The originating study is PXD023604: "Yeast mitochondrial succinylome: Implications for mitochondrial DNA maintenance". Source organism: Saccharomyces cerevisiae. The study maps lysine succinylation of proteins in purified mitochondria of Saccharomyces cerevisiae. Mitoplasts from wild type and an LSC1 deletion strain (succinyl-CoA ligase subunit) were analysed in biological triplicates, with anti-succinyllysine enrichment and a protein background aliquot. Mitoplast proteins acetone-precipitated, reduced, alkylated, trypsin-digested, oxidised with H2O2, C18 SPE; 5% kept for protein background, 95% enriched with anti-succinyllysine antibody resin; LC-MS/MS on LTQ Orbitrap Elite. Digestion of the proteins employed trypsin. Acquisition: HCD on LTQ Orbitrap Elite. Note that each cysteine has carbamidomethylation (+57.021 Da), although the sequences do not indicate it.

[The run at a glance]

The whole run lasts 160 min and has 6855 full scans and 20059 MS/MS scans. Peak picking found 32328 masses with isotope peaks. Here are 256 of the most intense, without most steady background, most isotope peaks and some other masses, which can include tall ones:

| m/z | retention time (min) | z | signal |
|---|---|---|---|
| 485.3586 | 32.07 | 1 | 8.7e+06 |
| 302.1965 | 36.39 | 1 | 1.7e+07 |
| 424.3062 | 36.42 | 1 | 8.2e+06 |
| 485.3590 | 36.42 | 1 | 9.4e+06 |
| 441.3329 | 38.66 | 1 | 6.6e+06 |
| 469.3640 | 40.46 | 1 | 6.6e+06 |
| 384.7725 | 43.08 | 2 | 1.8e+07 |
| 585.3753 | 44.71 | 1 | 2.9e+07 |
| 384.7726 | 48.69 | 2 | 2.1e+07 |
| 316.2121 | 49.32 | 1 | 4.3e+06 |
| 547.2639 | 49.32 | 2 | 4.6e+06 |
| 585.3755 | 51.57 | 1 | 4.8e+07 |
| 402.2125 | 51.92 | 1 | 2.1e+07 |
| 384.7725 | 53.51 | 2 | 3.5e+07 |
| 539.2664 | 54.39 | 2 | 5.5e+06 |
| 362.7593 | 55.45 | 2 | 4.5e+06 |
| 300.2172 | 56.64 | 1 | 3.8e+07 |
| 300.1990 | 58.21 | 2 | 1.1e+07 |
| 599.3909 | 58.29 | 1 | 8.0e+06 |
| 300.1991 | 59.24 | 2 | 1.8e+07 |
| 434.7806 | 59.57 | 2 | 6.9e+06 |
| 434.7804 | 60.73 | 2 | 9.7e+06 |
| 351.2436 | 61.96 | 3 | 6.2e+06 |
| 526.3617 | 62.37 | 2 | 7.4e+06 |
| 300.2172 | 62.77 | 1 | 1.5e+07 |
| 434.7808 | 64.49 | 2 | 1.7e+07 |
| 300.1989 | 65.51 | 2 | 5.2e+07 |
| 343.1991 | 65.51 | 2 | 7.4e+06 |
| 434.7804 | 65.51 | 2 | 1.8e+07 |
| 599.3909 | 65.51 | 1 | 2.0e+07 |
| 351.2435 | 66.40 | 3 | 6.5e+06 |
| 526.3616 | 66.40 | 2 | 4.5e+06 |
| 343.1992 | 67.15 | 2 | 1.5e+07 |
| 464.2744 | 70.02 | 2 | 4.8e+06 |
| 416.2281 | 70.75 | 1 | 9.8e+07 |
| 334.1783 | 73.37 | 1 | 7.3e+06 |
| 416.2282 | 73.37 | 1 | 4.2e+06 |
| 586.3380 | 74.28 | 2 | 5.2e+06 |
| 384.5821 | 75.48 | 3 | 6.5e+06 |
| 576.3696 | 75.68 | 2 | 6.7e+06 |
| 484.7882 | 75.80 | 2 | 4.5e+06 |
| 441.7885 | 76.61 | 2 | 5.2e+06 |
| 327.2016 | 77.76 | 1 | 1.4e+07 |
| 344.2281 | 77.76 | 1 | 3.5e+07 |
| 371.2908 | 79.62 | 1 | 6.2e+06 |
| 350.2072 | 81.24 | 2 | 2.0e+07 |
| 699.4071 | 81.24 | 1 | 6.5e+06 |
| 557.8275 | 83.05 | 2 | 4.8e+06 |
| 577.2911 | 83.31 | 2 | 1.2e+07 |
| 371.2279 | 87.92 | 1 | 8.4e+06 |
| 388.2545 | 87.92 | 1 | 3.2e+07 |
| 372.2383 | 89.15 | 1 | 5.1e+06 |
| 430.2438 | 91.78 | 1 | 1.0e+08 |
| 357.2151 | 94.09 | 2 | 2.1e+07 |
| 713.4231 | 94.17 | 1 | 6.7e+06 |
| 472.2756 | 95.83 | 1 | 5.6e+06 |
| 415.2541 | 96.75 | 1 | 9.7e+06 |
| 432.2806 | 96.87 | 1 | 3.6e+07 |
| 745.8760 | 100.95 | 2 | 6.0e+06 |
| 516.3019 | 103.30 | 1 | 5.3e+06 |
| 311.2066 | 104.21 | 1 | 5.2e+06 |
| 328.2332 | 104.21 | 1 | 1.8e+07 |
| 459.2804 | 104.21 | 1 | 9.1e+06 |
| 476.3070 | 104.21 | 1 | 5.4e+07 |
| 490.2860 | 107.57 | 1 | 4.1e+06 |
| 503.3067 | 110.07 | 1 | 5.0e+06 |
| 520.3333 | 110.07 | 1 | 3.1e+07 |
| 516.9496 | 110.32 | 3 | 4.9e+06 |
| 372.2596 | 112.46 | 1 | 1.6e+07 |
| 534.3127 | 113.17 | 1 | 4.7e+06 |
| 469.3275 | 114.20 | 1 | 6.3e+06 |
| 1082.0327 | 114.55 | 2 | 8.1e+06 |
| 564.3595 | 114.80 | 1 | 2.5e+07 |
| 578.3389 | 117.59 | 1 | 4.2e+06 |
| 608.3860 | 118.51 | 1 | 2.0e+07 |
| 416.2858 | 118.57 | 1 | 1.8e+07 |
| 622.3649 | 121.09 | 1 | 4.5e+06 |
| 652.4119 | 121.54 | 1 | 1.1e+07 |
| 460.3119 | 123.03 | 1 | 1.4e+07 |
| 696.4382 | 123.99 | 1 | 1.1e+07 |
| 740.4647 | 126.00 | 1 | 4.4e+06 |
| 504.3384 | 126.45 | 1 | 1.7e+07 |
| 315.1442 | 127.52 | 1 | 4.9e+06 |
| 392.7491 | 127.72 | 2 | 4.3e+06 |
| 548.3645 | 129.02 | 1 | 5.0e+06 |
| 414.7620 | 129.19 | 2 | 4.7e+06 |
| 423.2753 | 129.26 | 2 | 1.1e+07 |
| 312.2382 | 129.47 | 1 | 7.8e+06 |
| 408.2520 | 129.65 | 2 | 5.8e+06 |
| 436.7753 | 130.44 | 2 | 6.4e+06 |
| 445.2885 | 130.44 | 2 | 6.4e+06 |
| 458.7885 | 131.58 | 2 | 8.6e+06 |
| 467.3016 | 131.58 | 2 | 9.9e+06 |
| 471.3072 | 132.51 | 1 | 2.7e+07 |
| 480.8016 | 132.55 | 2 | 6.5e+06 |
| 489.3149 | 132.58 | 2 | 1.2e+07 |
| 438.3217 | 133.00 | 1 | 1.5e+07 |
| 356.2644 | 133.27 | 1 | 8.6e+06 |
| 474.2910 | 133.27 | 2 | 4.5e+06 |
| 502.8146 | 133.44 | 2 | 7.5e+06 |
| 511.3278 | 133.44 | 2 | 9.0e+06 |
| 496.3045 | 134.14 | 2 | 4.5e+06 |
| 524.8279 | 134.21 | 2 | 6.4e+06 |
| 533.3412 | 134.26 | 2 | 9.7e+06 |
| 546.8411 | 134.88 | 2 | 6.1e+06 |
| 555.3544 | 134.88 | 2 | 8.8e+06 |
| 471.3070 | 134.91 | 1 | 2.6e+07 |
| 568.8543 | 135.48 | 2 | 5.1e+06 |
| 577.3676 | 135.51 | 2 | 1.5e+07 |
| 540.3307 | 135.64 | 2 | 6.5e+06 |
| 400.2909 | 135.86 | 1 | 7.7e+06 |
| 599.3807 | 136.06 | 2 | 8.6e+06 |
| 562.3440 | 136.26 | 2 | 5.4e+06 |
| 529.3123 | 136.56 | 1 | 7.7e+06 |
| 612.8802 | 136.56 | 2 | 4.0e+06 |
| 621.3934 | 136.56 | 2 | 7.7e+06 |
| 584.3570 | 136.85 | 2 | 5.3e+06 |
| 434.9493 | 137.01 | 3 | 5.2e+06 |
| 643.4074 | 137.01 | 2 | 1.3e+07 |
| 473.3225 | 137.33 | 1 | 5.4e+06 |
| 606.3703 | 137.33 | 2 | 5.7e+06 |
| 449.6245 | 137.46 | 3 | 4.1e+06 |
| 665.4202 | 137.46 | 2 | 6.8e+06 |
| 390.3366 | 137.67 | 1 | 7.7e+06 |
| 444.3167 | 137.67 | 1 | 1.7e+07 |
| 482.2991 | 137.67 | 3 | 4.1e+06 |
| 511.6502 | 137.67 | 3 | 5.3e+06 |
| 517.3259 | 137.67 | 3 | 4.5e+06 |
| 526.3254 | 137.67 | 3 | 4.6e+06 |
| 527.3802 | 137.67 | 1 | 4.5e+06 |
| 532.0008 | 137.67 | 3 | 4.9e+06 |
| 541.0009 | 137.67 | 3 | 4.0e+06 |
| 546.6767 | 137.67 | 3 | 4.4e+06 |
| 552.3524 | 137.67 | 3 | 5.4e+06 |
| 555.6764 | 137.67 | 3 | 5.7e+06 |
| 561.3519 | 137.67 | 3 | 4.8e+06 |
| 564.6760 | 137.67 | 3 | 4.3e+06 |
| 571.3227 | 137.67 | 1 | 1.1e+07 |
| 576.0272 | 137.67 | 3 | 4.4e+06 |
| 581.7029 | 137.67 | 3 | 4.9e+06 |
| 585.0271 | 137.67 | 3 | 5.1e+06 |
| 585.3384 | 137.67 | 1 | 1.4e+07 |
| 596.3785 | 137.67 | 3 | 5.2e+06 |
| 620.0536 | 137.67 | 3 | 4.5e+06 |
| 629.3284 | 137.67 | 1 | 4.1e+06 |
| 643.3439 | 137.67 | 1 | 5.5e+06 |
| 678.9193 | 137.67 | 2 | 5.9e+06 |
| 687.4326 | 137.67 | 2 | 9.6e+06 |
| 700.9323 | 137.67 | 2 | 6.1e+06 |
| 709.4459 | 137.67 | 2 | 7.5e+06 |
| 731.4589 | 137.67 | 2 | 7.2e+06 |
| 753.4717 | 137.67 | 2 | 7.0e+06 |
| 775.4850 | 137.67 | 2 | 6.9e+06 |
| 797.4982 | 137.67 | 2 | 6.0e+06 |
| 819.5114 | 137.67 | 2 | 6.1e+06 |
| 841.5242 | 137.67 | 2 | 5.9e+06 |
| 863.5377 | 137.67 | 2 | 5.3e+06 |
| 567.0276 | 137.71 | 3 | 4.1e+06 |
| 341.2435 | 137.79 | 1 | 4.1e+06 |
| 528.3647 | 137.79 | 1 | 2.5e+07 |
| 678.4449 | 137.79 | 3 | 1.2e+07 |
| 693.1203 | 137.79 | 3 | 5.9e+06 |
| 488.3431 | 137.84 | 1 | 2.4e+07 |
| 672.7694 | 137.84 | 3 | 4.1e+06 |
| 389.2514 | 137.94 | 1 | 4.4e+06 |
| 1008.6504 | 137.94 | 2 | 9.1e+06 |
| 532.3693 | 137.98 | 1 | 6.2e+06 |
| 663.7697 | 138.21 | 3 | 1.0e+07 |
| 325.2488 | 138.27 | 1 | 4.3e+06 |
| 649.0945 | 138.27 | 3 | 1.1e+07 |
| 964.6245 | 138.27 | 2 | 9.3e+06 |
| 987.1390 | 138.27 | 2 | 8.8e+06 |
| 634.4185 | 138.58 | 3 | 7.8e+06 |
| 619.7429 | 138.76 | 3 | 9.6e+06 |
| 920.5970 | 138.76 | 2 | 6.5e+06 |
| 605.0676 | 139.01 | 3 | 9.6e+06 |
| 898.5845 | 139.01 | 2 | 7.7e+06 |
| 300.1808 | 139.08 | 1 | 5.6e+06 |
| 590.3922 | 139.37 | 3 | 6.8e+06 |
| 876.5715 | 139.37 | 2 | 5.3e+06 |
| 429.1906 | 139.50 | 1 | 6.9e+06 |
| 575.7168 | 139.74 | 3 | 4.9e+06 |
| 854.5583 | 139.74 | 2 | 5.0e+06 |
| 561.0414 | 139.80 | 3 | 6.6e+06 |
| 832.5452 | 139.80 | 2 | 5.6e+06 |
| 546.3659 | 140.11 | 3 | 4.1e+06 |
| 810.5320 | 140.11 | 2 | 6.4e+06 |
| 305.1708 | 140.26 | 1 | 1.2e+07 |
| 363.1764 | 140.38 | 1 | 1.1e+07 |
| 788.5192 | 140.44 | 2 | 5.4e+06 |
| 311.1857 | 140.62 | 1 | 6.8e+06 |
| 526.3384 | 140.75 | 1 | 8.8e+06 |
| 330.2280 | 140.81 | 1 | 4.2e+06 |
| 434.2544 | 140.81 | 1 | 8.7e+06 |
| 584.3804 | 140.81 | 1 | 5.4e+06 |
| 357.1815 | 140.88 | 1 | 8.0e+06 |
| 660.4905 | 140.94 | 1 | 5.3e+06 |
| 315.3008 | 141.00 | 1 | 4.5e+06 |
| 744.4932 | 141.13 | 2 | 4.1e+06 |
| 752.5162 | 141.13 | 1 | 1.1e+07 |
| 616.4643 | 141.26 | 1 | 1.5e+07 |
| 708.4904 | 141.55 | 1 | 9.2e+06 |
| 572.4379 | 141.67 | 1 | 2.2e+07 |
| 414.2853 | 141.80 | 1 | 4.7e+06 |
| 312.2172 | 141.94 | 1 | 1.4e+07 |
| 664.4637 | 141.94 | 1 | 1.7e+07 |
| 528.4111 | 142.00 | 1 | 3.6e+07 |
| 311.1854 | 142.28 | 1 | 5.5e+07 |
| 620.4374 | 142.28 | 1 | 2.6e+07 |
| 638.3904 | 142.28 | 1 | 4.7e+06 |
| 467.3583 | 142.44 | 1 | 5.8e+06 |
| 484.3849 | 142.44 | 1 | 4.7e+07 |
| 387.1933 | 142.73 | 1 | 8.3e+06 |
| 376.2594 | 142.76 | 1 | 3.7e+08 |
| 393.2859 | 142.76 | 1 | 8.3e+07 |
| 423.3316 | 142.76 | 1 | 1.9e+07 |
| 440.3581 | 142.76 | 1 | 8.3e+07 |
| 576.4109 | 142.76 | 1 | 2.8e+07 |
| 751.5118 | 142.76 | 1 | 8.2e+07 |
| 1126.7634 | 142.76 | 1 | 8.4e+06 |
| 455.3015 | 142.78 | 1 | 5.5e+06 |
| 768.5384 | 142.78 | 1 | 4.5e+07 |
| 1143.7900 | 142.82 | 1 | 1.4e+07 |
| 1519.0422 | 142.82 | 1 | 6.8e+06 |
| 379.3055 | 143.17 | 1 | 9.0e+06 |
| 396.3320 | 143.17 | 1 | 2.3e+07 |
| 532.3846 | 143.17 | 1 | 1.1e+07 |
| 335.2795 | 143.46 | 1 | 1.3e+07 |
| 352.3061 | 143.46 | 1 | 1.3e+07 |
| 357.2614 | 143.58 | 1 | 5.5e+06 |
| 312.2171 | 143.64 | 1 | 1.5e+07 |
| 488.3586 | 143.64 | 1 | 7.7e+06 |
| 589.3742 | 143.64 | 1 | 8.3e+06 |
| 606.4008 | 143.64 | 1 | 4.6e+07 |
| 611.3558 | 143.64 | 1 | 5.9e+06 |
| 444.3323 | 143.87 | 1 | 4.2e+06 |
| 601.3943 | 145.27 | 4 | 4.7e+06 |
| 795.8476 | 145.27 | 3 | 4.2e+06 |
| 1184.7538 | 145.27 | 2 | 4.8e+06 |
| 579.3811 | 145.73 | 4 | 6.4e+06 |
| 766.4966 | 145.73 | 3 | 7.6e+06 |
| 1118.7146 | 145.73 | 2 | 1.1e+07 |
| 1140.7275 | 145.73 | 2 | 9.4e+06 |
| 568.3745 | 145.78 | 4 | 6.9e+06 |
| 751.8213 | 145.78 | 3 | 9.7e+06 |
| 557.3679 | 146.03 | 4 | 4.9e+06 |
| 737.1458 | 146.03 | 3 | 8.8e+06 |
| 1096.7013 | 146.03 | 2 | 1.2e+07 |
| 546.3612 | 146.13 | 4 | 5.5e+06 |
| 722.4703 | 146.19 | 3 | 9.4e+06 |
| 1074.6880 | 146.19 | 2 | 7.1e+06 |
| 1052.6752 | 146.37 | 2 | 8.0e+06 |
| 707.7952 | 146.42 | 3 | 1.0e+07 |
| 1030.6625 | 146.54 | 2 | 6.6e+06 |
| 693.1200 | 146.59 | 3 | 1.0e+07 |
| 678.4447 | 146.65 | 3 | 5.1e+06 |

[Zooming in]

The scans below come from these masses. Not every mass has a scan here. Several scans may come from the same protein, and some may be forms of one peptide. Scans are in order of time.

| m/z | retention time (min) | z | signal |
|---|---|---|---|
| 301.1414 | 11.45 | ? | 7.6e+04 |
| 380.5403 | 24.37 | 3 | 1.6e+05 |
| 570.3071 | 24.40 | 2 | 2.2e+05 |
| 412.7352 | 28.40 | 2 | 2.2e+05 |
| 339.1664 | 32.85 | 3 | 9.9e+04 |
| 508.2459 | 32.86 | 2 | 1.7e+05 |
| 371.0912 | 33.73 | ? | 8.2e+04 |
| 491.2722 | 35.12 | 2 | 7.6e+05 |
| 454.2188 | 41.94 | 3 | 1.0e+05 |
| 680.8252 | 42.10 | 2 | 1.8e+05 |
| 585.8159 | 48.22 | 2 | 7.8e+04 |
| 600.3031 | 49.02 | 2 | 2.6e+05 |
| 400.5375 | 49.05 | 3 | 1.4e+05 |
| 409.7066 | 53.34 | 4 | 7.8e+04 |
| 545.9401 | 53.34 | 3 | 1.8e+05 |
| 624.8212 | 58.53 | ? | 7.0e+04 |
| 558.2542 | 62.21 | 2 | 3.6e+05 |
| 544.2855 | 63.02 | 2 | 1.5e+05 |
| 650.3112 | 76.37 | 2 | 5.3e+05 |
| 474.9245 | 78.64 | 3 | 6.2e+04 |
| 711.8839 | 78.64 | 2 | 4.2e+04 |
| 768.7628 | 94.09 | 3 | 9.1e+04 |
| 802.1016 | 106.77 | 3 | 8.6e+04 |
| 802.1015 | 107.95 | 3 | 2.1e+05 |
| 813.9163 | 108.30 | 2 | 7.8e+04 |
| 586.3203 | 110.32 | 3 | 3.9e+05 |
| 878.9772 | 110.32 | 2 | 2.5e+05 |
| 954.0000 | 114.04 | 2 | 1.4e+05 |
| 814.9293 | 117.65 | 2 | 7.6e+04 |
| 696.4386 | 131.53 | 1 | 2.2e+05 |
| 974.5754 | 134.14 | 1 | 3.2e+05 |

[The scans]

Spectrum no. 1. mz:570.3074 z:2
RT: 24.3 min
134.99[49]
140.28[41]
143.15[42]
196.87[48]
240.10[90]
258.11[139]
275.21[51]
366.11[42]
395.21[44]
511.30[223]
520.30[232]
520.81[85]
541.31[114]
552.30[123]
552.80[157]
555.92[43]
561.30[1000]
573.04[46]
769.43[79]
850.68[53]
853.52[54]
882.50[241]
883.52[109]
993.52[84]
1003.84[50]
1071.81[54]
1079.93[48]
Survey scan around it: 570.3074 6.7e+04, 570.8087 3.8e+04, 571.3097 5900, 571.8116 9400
Annotated peaks:
275.21: y2
541.31: y4
769.43: y5
882.50: y6
258.11: b2
993.52: y7-NH3
240.10: b2-H2O
561.30: precursor-H2O^2+
395.21: EHK internal
Leading candidate: EQLK(succ)EHKK (70%)

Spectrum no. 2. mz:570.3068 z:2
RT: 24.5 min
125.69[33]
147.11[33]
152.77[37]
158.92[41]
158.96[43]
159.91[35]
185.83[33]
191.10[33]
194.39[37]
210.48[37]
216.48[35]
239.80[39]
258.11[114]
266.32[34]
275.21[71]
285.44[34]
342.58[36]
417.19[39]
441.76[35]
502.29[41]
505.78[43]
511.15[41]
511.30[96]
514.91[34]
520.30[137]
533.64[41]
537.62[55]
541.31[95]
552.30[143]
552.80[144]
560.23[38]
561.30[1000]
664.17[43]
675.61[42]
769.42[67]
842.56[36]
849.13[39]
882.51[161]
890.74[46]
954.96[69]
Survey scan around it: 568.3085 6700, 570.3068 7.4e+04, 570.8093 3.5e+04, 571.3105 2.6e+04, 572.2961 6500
Annotated peaks:
147.11: y1
275.21: y2
541.31: y4
769.42: y5
882.51: y6
441.76: y6^2+
505.78: y7^2+
258.11: b2
561.30: precursor-H2O^2+
Leading candidate: EQLK(succ)EHKK (90%)

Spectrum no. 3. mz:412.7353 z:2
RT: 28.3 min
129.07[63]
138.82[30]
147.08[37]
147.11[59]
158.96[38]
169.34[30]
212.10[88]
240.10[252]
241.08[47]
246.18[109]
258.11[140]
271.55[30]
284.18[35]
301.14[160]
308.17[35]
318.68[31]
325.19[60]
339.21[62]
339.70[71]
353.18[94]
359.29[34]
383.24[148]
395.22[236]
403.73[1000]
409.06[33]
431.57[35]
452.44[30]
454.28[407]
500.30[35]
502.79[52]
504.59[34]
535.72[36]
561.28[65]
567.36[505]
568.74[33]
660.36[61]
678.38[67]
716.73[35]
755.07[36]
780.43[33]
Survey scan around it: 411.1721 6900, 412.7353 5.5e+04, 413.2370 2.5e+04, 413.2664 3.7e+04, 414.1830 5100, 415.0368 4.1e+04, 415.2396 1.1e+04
Annotated peaks:
147.11: y1
246.18: y2
383.24: y3
454.28: y4
567.36: y5
284.18: y5^2+
258.11: b2
339.70: y6-NH3^2+
240.10: b2-H2O
241.08: b2-NH3
353.18: b3-H2O
561.28: b5-H2O
660.36: b6-H2O
403.73: precursor-H2O^2+
Leading candidate: EQLAHVK (98%)

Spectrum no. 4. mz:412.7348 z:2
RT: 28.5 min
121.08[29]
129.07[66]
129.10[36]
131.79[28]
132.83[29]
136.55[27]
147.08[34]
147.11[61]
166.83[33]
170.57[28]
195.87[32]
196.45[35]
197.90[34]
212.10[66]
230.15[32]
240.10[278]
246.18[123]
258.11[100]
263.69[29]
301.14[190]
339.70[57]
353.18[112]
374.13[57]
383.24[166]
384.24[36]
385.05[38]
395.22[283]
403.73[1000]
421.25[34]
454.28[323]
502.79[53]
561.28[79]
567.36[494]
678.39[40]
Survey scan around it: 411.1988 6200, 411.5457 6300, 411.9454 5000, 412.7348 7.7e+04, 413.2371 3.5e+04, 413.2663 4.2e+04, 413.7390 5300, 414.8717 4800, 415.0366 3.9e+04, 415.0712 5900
Same precursor as scan 3 and at about the same time. Shared peaks include scan 3's b2, y1, y2, y3, y4 and y5.
Annotated peaks:
147.11: y1
246.18: y2
383.24: y3
454.28: y4
567.36: y5
258.11: b2
129.10: y1-H2O
678.39: y6-NH3
339.70: y6-NH3^2+
240.10: b2-H2O
353.18: b3-H2O
561.28: b5-H2O
403.73: precursor-H2O^2+
Leading candidate: EQLAHVK (98%)

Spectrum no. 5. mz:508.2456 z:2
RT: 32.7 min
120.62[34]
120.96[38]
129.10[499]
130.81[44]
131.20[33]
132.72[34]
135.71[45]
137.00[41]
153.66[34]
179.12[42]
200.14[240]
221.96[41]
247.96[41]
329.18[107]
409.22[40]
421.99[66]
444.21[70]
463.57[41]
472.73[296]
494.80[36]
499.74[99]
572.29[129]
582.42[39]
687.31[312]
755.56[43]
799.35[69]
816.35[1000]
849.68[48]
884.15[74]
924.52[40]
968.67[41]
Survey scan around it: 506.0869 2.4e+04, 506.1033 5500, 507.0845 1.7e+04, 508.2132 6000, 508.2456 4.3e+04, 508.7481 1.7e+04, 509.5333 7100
Annotated peaks:
409.22: y3
572.29: y4
687.31: y5
816.35: y6
472.73: y7^2+
200.14: b2
329.18: b3
444.21: b4
Leading candidate: AKEDYYAR (99%)

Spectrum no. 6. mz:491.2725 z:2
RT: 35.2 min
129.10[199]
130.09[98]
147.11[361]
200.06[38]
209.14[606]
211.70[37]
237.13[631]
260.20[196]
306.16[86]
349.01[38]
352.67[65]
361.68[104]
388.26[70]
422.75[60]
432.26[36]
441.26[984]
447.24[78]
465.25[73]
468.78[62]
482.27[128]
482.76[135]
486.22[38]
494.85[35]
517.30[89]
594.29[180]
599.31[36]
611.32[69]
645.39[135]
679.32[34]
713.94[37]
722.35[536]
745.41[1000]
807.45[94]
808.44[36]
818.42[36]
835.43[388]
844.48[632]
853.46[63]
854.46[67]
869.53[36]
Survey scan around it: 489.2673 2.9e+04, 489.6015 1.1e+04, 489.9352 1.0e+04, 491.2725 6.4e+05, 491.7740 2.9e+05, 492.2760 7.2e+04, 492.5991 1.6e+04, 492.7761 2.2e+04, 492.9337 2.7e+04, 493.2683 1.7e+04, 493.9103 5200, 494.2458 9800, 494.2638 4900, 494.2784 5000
Annotated peaks:
147.11: y1
260.20: y2
388.26: y3
517.30: y4
745.41: y5
844.48: y6
422.75: y6^2+
237.13: b2
465.25: b3
594.29: b4
722.35: b5
361.68: b5^2+
835.43: b6
129.10: y1-H2O
130.09: y1-NH3
447.24: b3-H2O
352.67: b5-H2O^2+
818.42: b6-NH3
209.14: a2
482.27: precursor-H2O^2+
482.76: precursor-NH3^2+
486.22: K(succ)EQ internal
599.31: K(succ)EQL internal
Leading candidate: HVK(succ)EQLK (90%)

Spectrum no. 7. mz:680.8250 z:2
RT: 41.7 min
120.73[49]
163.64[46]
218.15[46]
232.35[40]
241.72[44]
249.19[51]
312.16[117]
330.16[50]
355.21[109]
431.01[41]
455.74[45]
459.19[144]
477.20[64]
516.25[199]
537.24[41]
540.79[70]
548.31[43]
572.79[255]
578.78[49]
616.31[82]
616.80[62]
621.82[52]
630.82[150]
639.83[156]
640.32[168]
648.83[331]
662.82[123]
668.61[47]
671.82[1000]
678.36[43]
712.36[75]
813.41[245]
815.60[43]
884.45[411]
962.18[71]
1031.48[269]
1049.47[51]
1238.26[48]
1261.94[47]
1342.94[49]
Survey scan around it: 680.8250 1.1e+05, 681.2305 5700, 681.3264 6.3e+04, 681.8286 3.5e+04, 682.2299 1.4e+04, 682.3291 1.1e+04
Annotated peaks:
218.15: y2
355.21: y3
712.36: y5
813.41: y6
884.45: y7
1031.48: y8
516.25: y8^2+
572.79: y9^2+
616.31: y10^2+
330.16: b3
477.20: b4
312.16: b3-H2O
459.19: b4-H2O
648.83: precursor-CH4SO^2+
671.82: precursor-H2O^2+
Leading candidate: ESLM(ox)ATEK(succ)HAK (99%)

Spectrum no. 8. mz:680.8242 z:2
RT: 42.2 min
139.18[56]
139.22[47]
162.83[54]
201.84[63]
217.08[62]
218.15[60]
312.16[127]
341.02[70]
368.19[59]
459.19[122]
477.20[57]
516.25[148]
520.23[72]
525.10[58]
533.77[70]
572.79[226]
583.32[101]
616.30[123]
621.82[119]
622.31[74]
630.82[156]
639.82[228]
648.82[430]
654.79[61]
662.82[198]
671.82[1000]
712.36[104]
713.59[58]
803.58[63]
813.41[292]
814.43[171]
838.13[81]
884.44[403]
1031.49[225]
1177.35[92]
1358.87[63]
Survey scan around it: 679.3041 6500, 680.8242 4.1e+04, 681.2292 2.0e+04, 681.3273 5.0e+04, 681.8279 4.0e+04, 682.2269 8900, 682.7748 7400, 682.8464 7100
The same precursor as scan 7. Recurring here: scan 7's y2, y5, y6, y7, y8, y8^2+, y9^2+ and y10^2+.
Annotated peaks:
218.15: y2
583.32: y4
712.36: y5
813.41: y6
884.44: y7
1031.49: y8
516.25: y8^2+
572.79: y9^2+
616.30: y10^2+
217.08: b2
477.20: b4
312.16: b3-H2O
459.19: b4-H2O
648.82: precursor-CH4SO^2+
671.82: precursor-H2O^2+
Leading candidate: ESLM(ox)ATEK(succ)HAK (95%)

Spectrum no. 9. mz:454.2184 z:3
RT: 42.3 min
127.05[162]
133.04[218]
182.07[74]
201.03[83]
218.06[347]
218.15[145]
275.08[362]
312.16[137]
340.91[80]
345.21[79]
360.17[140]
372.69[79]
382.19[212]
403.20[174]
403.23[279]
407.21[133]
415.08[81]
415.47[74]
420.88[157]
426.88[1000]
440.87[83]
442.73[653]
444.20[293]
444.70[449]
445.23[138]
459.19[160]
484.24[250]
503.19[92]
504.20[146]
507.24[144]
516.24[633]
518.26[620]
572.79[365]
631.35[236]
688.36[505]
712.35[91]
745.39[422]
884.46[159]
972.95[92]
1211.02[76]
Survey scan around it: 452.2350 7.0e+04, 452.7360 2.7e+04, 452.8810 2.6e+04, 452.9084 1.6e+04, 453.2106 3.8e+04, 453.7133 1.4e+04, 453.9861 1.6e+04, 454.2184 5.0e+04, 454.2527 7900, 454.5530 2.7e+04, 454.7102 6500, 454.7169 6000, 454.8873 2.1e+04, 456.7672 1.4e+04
Same neutral mass as scan 8, at another charge and at about the same time. The peaks in common include that scan's y2, y5, y7, y8^2+ and y9^2+.
Annotated peaks:
218.15: y2
712.35: y5
407.21: y6^2+
884.46: y7
442.73: y7^2+
516.24: y8^2+
572.79: y9^2+
382.19: y9^3+
484.24: y8-CH4SO^2+
507.24: y8-H2O^2+
312.16: b3-H2O
459.19: b4-H2O
Leading candidate: ESLM(ox)ATEK(succ)HAK (75%); alternatively ESLM(ox)ATEKHAK(succ) (20%)

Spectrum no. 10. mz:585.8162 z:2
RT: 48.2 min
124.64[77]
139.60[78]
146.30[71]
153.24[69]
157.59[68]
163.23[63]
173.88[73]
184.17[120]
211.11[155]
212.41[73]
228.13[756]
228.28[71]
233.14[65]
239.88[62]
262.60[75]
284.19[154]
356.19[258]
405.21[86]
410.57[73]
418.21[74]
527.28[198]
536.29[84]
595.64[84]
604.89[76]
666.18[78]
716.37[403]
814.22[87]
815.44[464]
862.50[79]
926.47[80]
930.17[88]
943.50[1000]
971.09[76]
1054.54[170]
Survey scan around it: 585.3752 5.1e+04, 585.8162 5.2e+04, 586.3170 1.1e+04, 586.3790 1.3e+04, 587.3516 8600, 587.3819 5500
Annotated peaks: nothing assigned
Leading candidate: no reliable match

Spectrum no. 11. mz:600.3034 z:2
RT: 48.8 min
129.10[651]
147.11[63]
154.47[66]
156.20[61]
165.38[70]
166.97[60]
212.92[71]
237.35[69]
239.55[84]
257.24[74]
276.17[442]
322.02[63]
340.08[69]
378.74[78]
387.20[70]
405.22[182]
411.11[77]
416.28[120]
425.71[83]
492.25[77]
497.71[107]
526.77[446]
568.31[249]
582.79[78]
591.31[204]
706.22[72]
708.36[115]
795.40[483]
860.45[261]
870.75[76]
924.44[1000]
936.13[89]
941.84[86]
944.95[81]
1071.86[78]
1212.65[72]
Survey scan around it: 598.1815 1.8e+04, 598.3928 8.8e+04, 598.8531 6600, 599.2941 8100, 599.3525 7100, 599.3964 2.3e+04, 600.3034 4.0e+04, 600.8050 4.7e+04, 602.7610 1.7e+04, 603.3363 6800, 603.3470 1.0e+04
Annotated peaks:
147.11: y1
708.36: y6
795.40: y7
526.77: y9^2+
276.17: b2
405.22: b3
492.25: b4
129.10: y1-H2O
387.20: b3-H2O
568.31: precursor-CH4SO^2+
591.31: precursor-H2O^2+
Leading candidate: FKESLM(ox)ATEK (99%)

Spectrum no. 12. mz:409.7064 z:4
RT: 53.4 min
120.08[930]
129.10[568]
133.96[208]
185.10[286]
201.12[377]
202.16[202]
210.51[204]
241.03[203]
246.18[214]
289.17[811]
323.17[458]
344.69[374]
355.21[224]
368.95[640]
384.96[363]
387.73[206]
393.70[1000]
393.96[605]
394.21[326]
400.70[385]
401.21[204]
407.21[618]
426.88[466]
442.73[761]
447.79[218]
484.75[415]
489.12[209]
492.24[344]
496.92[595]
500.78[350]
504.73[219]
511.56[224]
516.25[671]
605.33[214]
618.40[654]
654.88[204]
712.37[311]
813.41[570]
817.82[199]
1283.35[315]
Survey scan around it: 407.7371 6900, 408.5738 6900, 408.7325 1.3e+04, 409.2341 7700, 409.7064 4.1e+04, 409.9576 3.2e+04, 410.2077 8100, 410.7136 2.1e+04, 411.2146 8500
Compared with scan 7, the neutral mass is about 275.16 Da heavier. The peaks in common include scan 7's y3, y5, y6 and y8^2+. Moved by the same mass: scan 7's b3 to 605.33 (b5 here).
Annotated peaks:
355.21: y3
712.37: y5
813.41: y6
407.21: y6^2+
442.73: y7^2+
516.25: y8^2+
496.92: y12^3+
492.24: b4
605.33: b5
129.10: y1-H2O
201.12: y2-NH3
120.08: imm F
Leading candidate: FKESLM(ox)ATEK(succ)HAK (99%)

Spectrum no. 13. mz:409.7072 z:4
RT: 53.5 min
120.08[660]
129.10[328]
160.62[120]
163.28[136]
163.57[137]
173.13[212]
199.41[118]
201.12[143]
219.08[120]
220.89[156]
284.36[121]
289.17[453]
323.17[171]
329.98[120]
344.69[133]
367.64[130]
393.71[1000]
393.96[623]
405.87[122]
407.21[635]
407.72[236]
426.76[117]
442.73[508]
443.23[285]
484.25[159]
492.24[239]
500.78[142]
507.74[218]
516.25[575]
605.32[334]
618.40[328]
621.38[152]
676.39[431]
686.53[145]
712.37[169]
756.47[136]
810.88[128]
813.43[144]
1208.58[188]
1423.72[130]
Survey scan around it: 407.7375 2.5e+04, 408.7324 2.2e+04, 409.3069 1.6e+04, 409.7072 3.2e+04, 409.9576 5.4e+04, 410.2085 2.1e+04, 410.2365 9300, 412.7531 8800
The same precursor as scan 12 and at about the same time. Recurring here: scan 12's b4, b5, y5, y6^2+, y7^2+ and y8^2+.
Annotated peaks:
712.37: y5
407.21: y6^2+
442.73: y7^2+
516.25: y8^2+
492.24: b4
605.32: b5
129.10: y1-H2O
201.12: y2-NH3
393.71: precursor-CH4SO^4+
120.08: imm F
393.96: precursor-CH4SO^4+ 13C
Leading candidate: FKESLM(ox)ATEK(succ)HAK (50%); alternatively FKESLM(ox)ATEKHAK(succ) (40%)

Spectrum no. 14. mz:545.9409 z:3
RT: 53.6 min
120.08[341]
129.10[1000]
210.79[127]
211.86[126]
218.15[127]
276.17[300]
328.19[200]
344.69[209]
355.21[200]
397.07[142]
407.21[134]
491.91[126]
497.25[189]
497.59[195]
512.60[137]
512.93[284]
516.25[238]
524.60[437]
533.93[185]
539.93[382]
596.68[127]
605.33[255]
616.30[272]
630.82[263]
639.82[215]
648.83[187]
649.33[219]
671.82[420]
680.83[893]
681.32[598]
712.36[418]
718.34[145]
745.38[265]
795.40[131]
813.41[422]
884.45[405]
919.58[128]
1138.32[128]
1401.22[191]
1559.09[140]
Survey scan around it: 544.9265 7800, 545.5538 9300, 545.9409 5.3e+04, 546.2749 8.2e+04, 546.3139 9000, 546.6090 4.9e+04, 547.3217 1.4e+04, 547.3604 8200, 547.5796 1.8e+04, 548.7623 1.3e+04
The same neutral mass as scan 12, at another charge and at about the same time. Recurring here: scan 12's b5, y3, y5, y6, y6^2+ and y8^2+.
Annotated peaks:
218.15: y2
355.21: y3
712.36: y5
813.41: y6
407.21: y6^2+
884.45: y7
516.25: y8^2+
616.30: y10^2+
680.83: y11^2+
276.17: b2
605.33: b5
129.10: y1-H2O
795.40: y6-H2O
648.83: y11-CH4SO^2+
671.82: y11-H2O^2+
524.60: precursor-CH4SO^3+
539.93: precursor-H2O^3+
120.08: imm F
Leading candidate: FKESLM(ox)ATEK(succ)HAK (99%)

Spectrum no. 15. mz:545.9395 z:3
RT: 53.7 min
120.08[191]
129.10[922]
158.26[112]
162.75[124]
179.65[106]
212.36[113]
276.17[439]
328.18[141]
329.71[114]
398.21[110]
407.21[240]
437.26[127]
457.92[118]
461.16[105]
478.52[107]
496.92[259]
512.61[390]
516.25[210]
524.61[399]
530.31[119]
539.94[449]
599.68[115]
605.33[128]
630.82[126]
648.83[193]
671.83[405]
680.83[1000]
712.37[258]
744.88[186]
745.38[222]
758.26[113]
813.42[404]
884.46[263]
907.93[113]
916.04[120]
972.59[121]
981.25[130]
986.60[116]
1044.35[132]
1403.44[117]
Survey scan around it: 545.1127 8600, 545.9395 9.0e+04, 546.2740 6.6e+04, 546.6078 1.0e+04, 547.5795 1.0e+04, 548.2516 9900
The same neutral mass as scan 12, in a different charge state and at about the same time. Recurring here: scan 12's b5, y5, y6, y6^2+, y8^2+ and y12^3+.
Annotated peaks:
712.37: y5
813.42: y6
407.21: y6^2+
884.46: y7
516.25: y8^2+
680.83: y11^2+
744.88: y12^2+
496.92: y12^3+
276.17: b2
605.33: b5
129.10: y1-H2O
398.21: y6-H2O^2+
648.83: y11-CH4SO^2+
671.83: y11-H2O^2+
524.61: precursor-CH4SO^3+
539.94: precursor-H2O^3+
120.08: imm F
745.38: y12^2+ 13C
Leading candidate: FKESLM(ox)ATEK(succ)HAK (70%); alternatively FKESLM(ox)ATEKHAK(succ) (25%)

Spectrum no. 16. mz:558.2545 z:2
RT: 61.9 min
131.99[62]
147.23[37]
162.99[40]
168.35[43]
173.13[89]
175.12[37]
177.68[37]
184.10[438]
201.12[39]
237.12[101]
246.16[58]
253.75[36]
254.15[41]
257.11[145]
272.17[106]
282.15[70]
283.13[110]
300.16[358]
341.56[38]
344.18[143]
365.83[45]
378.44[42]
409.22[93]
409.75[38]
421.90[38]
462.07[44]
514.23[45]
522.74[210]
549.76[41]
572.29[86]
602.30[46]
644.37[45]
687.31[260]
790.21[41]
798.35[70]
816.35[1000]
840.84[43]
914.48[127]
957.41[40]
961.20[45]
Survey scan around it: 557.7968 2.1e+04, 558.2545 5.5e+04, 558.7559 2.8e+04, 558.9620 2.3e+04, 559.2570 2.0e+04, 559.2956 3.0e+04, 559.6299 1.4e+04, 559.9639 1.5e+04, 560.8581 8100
Compared with scan 5, the neutral mass is about 100.02 Da heavier. Recurring here: scan 5's y3, y4, y5 and y6. Shifted by that mass, divided by the ion's charge: that scan's b2 to 300.16, y7^2+ to 522.74.
Annotated peaks:
175.12: y1
246.16: y2
409.22: y3
572.29: y4
687.31: y5
816.35: y6
522.74: y7^2+
300.16: b2
798.35: y6-H2O
514.23: y7-NH3^2+
282.15: b2-H2O
283.13: b2-NH3
Leading candidate: AK(succ)EDYYAR (99%)

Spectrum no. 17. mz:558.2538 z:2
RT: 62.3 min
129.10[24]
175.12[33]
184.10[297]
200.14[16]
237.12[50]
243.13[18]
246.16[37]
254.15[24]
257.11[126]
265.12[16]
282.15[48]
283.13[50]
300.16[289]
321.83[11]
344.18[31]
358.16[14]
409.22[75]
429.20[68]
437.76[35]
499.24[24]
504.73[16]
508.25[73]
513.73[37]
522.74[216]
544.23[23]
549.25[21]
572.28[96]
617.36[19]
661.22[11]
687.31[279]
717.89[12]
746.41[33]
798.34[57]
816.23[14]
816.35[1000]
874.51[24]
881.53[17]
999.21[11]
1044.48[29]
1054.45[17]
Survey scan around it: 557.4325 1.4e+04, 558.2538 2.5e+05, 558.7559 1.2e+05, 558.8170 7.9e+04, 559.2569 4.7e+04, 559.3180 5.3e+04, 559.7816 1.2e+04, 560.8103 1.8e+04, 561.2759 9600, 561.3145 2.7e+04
Same precursor as scan 16 and at about the same time. Shared peaks include scan 16's b2, y1, y2, y3, y4, y5, y6 and y7^2+.
Annotated peaks:
175.12: y1
246.16: y2
409.22: y3
572.28: y4
687.31: y5
816.35: y6
522.74: y7^2+
300.16: b2
429.20: b3
544.23: b4
798.34: y6-H2O
513.73: y7-H2O^2+
282.15: b2-H2O
283.13: b2-NH3
549.25: precursor-H2O^2+
358.16: K(succ)E internal
Leading candidate: AK(succ)EDYYAR (99%)

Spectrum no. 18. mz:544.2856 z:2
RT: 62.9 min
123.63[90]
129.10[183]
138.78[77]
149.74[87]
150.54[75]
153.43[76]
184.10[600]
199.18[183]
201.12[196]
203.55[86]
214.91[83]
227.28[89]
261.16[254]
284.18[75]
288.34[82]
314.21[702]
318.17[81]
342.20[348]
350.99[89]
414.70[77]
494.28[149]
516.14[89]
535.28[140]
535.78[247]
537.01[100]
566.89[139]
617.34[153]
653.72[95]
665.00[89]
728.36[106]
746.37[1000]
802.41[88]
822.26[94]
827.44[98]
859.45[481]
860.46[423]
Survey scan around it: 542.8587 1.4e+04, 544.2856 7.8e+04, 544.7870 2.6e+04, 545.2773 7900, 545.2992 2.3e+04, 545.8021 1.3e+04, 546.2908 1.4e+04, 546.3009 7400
Annotated peaks:
261.16: y2
617.34: y5
746.37: y6
859.45: y7
342.20: b2
129.10: y1-H2O
728.36: y6-H2O
201.12: a1
314.21: a2
535.28: precursor-H2O^2+
535.78: precursor-NH3^2+
Leading candidate: K(succ)LENLENK (98%)

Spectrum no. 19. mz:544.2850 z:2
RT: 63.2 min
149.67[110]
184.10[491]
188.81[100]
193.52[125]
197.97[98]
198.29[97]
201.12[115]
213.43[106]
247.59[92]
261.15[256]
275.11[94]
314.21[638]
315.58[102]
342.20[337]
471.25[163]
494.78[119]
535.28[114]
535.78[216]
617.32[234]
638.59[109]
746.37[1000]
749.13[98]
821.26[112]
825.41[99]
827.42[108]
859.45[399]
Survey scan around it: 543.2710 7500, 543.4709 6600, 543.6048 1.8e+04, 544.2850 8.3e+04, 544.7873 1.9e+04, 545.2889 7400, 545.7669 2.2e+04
Same precursor as scan 18 and at about the same time. Recurring here: that scan's b2, y2, y5, y6 and y7.
Annotated peaks:
261.15: y2
617.32: y5
746.37: y6
859.45: y7
342.20: b2
471.25: b3
827.42: b6
201.12: a1
314.21: a2
535.28: precursor-H2O^2+
535.78: precursor-NH3^2+
Leading candidate: K(succ)LENLENK (98%)

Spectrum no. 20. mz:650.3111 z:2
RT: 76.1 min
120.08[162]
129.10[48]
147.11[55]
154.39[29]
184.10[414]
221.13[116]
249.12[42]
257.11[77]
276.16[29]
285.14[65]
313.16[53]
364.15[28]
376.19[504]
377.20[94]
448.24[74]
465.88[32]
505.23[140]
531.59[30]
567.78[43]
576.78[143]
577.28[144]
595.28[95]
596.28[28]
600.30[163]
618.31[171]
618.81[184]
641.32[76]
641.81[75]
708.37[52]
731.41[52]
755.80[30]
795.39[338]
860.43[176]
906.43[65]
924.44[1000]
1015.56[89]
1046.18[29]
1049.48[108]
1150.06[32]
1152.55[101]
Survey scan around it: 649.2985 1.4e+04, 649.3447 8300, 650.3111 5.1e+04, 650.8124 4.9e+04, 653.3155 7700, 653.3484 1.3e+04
Against scan 11, this peptide measures about 100.02 Da heavier. Shared peaks include that scan's y1, y6 and y7. Moved by the same mass, divided by the ion's charge: scan 11's b2 to 376.19, b3 to 505.23, y9^2+ to 576.78.
Annotated peaks:
147.11: y1
276.16: y2
377.20: y3
448.24: y4
595.28: y5
708.37: y6
795.39: y7
924.44: y8
1152.55: y9
576.78: y9^2+
376.19: b2
505.23: b3
129.10: y1-H2O
860.43: y8-CH4SO
906.43: y8-H2O
567.78: y9-H2O^2+
618.31: precursor-CH4SO^2+
641.81: precursor-NH3^2+
120.08: imm F
577.28: y9^2+ 13C
618.81: precursor-CH4SO^2+ 13C
Leading candidate: FK(succ)ESLM(ox)ATEK (99%)

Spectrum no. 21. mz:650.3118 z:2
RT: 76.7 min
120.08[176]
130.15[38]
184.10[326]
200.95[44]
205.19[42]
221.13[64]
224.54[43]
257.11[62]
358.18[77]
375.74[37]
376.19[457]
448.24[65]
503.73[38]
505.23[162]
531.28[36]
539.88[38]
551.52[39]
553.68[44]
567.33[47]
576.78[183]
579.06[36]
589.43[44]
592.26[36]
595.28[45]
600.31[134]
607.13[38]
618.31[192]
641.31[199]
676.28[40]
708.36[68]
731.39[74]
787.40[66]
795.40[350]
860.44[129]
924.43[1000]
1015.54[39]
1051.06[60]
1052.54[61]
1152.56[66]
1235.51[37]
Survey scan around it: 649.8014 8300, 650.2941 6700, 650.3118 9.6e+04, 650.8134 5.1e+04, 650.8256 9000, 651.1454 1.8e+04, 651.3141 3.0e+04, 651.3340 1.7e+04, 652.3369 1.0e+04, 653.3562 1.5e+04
The same precursor as scan 20. The peaks in common include that scan's b3, y4, y5, y6, y7, y8, y9 and y9^2+.
Annotated peaks:
448.24: y4
595.28: y5
708.36: y6
795.40: y7
924.43: y8
1152.56: y9
576.78: y9^2+
376.19: b2
505.23: b3
592.26: b4
531.28: y5-CH4SO
731.39: y7-CH4SO
860.44: y8-CH4SO
358.18: b2-H2O
503.73: b8-H2O^2+
618.31: precursor-CH4SO^2+
641.31: precursor-H2O^2+
120.08: imm F
Leading candidate: FK(succ)ESLM(ox)ATEK (99%)

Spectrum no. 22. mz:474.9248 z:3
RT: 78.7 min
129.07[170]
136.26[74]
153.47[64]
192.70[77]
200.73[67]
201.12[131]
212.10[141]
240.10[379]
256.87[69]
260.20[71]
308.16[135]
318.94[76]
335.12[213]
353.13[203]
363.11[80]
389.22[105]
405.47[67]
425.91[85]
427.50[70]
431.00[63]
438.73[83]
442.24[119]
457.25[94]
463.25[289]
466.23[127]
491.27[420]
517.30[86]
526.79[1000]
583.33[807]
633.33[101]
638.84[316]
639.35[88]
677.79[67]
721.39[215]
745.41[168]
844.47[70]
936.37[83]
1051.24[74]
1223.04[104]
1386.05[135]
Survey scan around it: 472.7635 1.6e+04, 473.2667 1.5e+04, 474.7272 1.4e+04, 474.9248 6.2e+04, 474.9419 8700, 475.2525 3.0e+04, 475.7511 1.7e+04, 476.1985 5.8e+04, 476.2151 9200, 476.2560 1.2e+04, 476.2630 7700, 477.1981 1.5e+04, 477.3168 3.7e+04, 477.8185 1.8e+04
Relative to scan 6, this peptide measures about 441.22 Da heavier. Shared peaks include that scan's y2, y4, y5 and y6.
Annotated peaks:
260.20: y2
517.30: y4
745.41: y5
844.47: y6
491.27: y7^2+
526.79: y8^2+
583.33: y9^2+
389.22: y9^3+
638.84: b10^2+
240.10: b2-H2O
Leading candidate: EQLAHVK(succ)EQLK (98%)

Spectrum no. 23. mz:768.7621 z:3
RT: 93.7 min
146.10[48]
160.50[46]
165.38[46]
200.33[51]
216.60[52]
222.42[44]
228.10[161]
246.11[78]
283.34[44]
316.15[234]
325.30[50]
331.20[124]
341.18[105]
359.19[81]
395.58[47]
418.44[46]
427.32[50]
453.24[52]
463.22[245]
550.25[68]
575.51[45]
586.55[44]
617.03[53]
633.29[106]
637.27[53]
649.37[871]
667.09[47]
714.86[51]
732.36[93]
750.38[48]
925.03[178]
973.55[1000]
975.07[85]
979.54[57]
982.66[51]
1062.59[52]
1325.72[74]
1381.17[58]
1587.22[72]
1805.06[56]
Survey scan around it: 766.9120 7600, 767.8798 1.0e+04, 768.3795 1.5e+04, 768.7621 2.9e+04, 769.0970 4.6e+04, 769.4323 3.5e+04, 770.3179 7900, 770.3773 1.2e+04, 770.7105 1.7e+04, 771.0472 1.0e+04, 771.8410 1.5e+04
Annotated peaks:
1325.72: y13
925.03: y18^2+
973.55: y19^2+
246.11: b3
359.19: b4
979.54: b10
228.10: b3-H2O
341.18: b4-H2O
331.20: a4
Leading candidate: ASSLPPNALKPAFGPPDKVAAQK (60%)

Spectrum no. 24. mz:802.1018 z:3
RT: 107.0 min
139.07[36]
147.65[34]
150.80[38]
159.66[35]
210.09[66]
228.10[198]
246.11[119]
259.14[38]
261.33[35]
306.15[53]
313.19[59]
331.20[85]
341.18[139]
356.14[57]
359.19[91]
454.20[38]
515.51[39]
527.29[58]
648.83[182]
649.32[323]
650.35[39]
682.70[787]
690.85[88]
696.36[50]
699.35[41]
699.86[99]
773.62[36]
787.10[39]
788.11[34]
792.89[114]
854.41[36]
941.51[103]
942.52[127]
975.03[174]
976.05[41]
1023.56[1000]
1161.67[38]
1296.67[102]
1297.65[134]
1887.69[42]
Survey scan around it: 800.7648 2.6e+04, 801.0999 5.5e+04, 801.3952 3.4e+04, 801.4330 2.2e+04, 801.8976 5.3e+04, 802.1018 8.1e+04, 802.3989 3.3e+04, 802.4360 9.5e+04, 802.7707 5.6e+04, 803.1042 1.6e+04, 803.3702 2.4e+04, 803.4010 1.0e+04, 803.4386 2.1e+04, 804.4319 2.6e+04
Annotated peaks:
259.14: y4^2+
527.29: y9^2+
975.03: y18^2+
1023.56: y19^2+
246.11: b3
359.19: b4
228.10: b3-H2O
341.18: b4-H2O
649.32: b7-H2O
331.20: a4
Leading candidate: ASSLPPNALKPAFGPPDKVAAQK(succ) (35%)

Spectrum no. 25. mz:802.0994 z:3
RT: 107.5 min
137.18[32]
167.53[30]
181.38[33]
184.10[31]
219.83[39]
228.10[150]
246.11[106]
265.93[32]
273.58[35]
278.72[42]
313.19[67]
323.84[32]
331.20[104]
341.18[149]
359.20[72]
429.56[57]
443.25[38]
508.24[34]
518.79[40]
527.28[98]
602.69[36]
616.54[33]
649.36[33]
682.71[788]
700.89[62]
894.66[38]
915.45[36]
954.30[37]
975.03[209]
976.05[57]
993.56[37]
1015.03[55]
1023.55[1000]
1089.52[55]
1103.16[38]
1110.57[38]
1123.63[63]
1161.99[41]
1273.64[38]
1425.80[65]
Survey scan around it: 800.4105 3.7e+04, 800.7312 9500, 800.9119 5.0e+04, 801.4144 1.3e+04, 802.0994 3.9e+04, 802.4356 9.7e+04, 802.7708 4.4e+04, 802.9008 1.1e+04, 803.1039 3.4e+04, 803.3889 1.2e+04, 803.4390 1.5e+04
Annotated peaks:
527.28: y9^2+
1110.57: y10
975.03: y18^2+
1023.55: y19^2+
1123.63: y21^2+
246.11: b3
359.20: b4
1015.03: y19-NH3^2+
228.10: b3-H2O
341.18: b4-H2O
331.20: a4
Leading candidate: ASSLPPNALKPAFGPPDKVAAQK(succ) (35%)

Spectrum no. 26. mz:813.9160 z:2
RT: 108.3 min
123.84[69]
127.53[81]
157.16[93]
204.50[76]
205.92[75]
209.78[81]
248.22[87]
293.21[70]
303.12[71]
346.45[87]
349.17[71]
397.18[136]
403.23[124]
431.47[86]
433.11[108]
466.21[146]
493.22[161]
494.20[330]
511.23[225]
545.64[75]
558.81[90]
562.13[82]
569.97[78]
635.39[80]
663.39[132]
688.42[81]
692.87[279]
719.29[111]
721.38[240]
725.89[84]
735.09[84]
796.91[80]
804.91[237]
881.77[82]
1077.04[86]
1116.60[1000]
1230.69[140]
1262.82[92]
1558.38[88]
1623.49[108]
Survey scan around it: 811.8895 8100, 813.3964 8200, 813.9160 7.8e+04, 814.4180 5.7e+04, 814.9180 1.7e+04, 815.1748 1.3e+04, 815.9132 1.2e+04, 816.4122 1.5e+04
Annotated peaks:
403.23: y2
663.39: y4
1116.60: y8
558.81: y8^2+
692.87: y11^2+
721.38: y12^2+
397.18: b6
511.23: b7
493.22: b7-H2O
494.20: b7-NH3
804.91: precursor-H2O^2+
Leading candidate: GGAGPGNPQDIFIK(succ)R (40%)

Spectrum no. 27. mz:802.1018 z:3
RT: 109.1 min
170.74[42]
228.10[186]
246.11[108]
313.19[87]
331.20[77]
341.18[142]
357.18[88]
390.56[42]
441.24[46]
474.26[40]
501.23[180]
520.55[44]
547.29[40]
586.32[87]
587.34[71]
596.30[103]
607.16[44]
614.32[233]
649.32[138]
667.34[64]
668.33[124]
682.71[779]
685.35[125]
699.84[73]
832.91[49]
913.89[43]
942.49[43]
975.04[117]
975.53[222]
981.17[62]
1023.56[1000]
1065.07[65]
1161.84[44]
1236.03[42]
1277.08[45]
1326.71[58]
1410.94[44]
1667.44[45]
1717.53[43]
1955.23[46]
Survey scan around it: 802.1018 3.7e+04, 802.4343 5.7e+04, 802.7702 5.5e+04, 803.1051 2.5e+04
Annotated peaks:
975.04: y18^2+
1023.56: y19^2+
246.11: b3
667.34: b7
357.18: y2-H2O
547.29: y10-NH3^2+
228.10: b3-H2O
341.18: b4-H2O
649.32: b7-H2O
Leading candidate: ASSLPPNALKPAFGPPDKVAAQK(succ) (35%)

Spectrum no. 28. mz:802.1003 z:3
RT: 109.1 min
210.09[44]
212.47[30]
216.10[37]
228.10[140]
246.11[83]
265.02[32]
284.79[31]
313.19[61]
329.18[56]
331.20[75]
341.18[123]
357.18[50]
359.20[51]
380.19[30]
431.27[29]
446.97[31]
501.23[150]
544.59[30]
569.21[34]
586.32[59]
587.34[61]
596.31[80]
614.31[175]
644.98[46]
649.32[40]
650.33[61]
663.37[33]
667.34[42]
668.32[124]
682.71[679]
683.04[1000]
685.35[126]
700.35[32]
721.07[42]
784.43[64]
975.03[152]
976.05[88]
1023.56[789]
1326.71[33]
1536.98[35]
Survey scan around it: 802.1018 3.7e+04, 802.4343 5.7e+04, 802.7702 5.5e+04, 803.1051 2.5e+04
Annotated peaks:
975.03: y18^2+
1023.56: y19^2+
246.11: b3
359.20: b4
667.34: b7
357.18: y2-H2O
228.10: b3-H2O
341.18: b4-H2O
649.32: b7-H2O
650.33: b7-NH3
331.20: a4
380.19: PPNA internal
Leading candidate: ASSLPPNALKPAFGPPDKVAAQK(succ) (35%)

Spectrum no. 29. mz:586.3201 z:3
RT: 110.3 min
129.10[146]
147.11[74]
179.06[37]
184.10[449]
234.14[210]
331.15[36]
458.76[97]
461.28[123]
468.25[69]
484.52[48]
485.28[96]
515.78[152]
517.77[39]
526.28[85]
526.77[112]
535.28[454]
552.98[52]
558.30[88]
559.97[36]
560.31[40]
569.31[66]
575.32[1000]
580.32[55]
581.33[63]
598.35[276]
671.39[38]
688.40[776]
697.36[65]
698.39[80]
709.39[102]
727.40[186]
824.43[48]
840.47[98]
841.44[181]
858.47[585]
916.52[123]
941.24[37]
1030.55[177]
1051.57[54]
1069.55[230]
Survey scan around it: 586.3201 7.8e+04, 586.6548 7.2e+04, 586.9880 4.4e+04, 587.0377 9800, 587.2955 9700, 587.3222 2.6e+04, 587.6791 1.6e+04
Annotated peaks:
147.11: y1
234.14: y2
461.28: y4
575.32: y5
688.40: y6
916.52: y7
458.76: y7^2+
1030.55: y8
515.78: y8^2+
485.28: b4
598.35: b5
727.40: b6
841.44: b7
1069.55: b8
535.28: b8^2+
129.10: y1-H2O
558.30: y5-NH3
468.25: b4-NH3
581.33: b5-NH3
709.39: b6-H2O
526.28: b8-H2O^2+
526.77: b8-NH3^2+
697.36: b11-NH3^2+
580.32: precursor-H2O^3+
Leading candidate: KLENLENK(succ)INNLSK (99%)

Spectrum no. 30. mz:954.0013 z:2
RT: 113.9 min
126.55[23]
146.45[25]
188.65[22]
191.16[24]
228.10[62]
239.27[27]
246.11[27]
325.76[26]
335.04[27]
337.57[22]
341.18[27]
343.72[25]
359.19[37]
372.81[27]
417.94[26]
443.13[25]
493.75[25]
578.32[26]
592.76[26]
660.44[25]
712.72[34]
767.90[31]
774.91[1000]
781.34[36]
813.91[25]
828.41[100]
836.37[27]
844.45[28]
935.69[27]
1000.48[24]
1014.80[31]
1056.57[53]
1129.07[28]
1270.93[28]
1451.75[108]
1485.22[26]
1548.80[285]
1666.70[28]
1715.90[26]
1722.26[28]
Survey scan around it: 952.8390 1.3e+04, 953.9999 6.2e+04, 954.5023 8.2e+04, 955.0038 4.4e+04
Annotated peaks:
1451.75: y13
1548.80: y14
774.91: y14^2+
246.11: b3
359.19: b4
228.10: b3-H2O
341.18: b4-H2O
Leading candidate: ASSLPPNALKPAFGPPDK(succ) (40%)

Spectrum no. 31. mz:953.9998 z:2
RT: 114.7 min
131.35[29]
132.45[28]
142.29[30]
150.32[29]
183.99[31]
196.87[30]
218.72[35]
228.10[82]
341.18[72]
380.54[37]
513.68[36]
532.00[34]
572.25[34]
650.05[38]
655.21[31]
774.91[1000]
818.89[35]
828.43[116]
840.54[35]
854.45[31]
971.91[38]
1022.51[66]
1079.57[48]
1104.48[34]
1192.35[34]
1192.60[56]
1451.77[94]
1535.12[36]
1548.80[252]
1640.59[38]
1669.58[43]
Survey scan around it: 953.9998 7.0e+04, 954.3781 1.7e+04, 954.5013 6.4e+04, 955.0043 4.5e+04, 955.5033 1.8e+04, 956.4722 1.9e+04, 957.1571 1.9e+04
Annotated peaks:
828.43: y8
1079.57: b10
1451.77: b14
1548.80: b15
774.91: b15^2+
228.10: b3-H2O
341.18: b4-H2O
Leading candidate: ASSLPPNALK(succ)PAFGPPDK (20%); alternatively ASSLPPNALKPAFGPPDK(succ) (20%)

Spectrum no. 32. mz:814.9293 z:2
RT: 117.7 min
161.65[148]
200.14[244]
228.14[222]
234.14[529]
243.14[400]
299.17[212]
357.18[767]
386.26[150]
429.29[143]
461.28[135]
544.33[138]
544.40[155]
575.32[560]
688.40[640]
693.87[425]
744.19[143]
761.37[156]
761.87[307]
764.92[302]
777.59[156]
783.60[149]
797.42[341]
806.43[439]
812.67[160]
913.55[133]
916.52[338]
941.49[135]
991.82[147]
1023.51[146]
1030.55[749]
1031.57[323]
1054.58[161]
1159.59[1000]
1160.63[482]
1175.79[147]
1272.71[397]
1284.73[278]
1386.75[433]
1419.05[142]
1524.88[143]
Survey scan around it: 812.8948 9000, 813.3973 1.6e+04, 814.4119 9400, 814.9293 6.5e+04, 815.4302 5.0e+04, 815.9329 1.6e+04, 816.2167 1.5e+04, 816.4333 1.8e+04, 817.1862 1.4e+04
Compared with scan 29, this peptide measures about 128.09 Da lighter. Recurring here: that scan's y2, y4, y5, y6, y7 and y8. Moved by the same mass: scan 29's b4 to 357.18 (b3 here).
Annotated peaks:
234.14: y2
461.28: y4
575.32: y5
688.40: y6
916.52: y7
1030.55: y8
1159.59: y9
1272.71: y10
1386.75: y11
693.87: y11^2+
243.14: b2
357.18: b3
806.43: precursor-NH3^2+
200.14: NL-CO internal
228.14: NL internal
Leading candidate: LENLENK(succ)INNLSK (99%)

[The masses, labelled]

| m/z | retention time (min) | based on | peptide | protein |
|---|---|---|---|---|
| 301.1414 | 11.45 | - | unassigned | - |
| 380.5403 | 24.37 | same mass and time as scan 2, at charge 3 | EQLK(succ)EHKK | STF1 |
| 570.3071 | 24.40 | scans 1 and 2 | EQLK(succ)EHKK | STF1 |
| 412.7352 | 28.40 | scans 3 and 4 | EQLAHVK | STF1 |
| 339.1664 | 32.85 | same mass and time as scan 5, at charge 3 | AKEDYYAR | STF1 |
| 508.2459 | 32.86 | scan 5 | AKEDYYAR | STF1 |
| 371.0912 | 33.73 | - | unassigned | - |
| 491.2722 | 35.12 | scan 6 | HVK(succ)EQLK | STF1 |
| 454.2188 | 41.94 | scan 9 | ESLM(ox)ATEK(succ)HAK (site uncertain) | COX13 |
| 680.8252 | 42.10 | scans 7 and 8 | ESLM(ox)ATEK(succ)HAK | COX13 |
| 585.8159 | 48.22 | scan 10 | unassigned | - |
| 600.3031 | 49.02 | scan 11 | FKESLM(ox)ATEK | COX13 |
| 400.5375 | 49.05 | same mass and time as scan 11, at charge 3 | FKESLM(ox)ATEK | COX13 |
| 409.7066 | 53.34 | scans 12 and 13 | FKESLM(ox)ATEK(succ)HAK | COX13 |
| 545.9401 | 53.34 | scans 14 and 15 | FKESLM(ox)ATEK(succ)HAK | COX13 |
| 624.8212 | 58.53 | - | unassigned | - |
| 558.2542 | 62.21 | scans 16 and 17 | AK(succ)EDYYAR | STF1 |
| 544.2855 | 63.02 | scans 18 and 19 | K(succ)LENLENK | STF1 |
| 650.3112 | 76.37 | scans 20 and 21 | FK(succ)ESLM(ox)ATEK | COX13 |
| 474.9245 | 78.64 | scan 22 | EQLAHVK(succ)EQLK | STF1 |
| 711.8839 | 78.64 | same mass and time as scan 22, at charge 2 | EQLAHVK(succ)EQLK | STF1 |
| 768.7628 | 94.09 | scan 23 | ASSLPPNALKPAFGPPDKVAAQK (uncertain) | COX13, if the peptide is right |
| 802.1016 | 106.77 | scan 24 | ASSLPPNALKPAFGPPDKVAAQK(succ) (only a guess) | COX13, if the peptide is right |
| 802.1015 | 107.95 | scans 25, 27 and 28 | ASSLPPNALKPAFGPPDKVAAQK(succ) (only a guess) | COX13, if the peptide is right |
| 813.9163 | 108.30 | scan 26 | GGAGPGNPQDIFIK(succ)R (only a guess) | STF1, if the peptide is right |
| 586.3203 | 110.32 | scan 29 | KLENLENK(succ)INNLSK | STF1 |
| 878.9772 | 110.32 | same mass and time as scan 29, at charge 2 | KLENLENK(succ)INNLSK | STF1 |
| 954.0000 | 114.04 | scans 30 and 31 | ASSLPPNALKPAFGPPDK(succ) (only a guess) | COX13, if the peptide is right |
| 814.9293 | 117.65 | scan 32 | LENLENK(succ)INNLSK | STF1 |
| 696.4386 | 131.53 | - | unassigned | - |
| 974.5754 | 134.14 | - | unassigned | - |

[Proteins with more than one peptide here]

- Scans 2, 3, 4, 5, 6, 16, 17, 18, 19, 22, 29 and 32: 8 peptides of F(1)-ATPase inhibitor STF1, mitochondrial (STF1, P01098). These scans cover residues 46-53 and 58-86 of its 86 residues. Scans 1 and 26 may belong here too.
- Scans 7, 8, 9, 11, 12, 13, 14, 15, 20 and 21: 3 peptides of Cytochrome c oxidase subunit 13, mitochondrial (COX13, P32799). These scans cover residues 33-45 of its 129 residues. Scans 23, 24, 25, 27, 28, 30 and 31 may belong here too.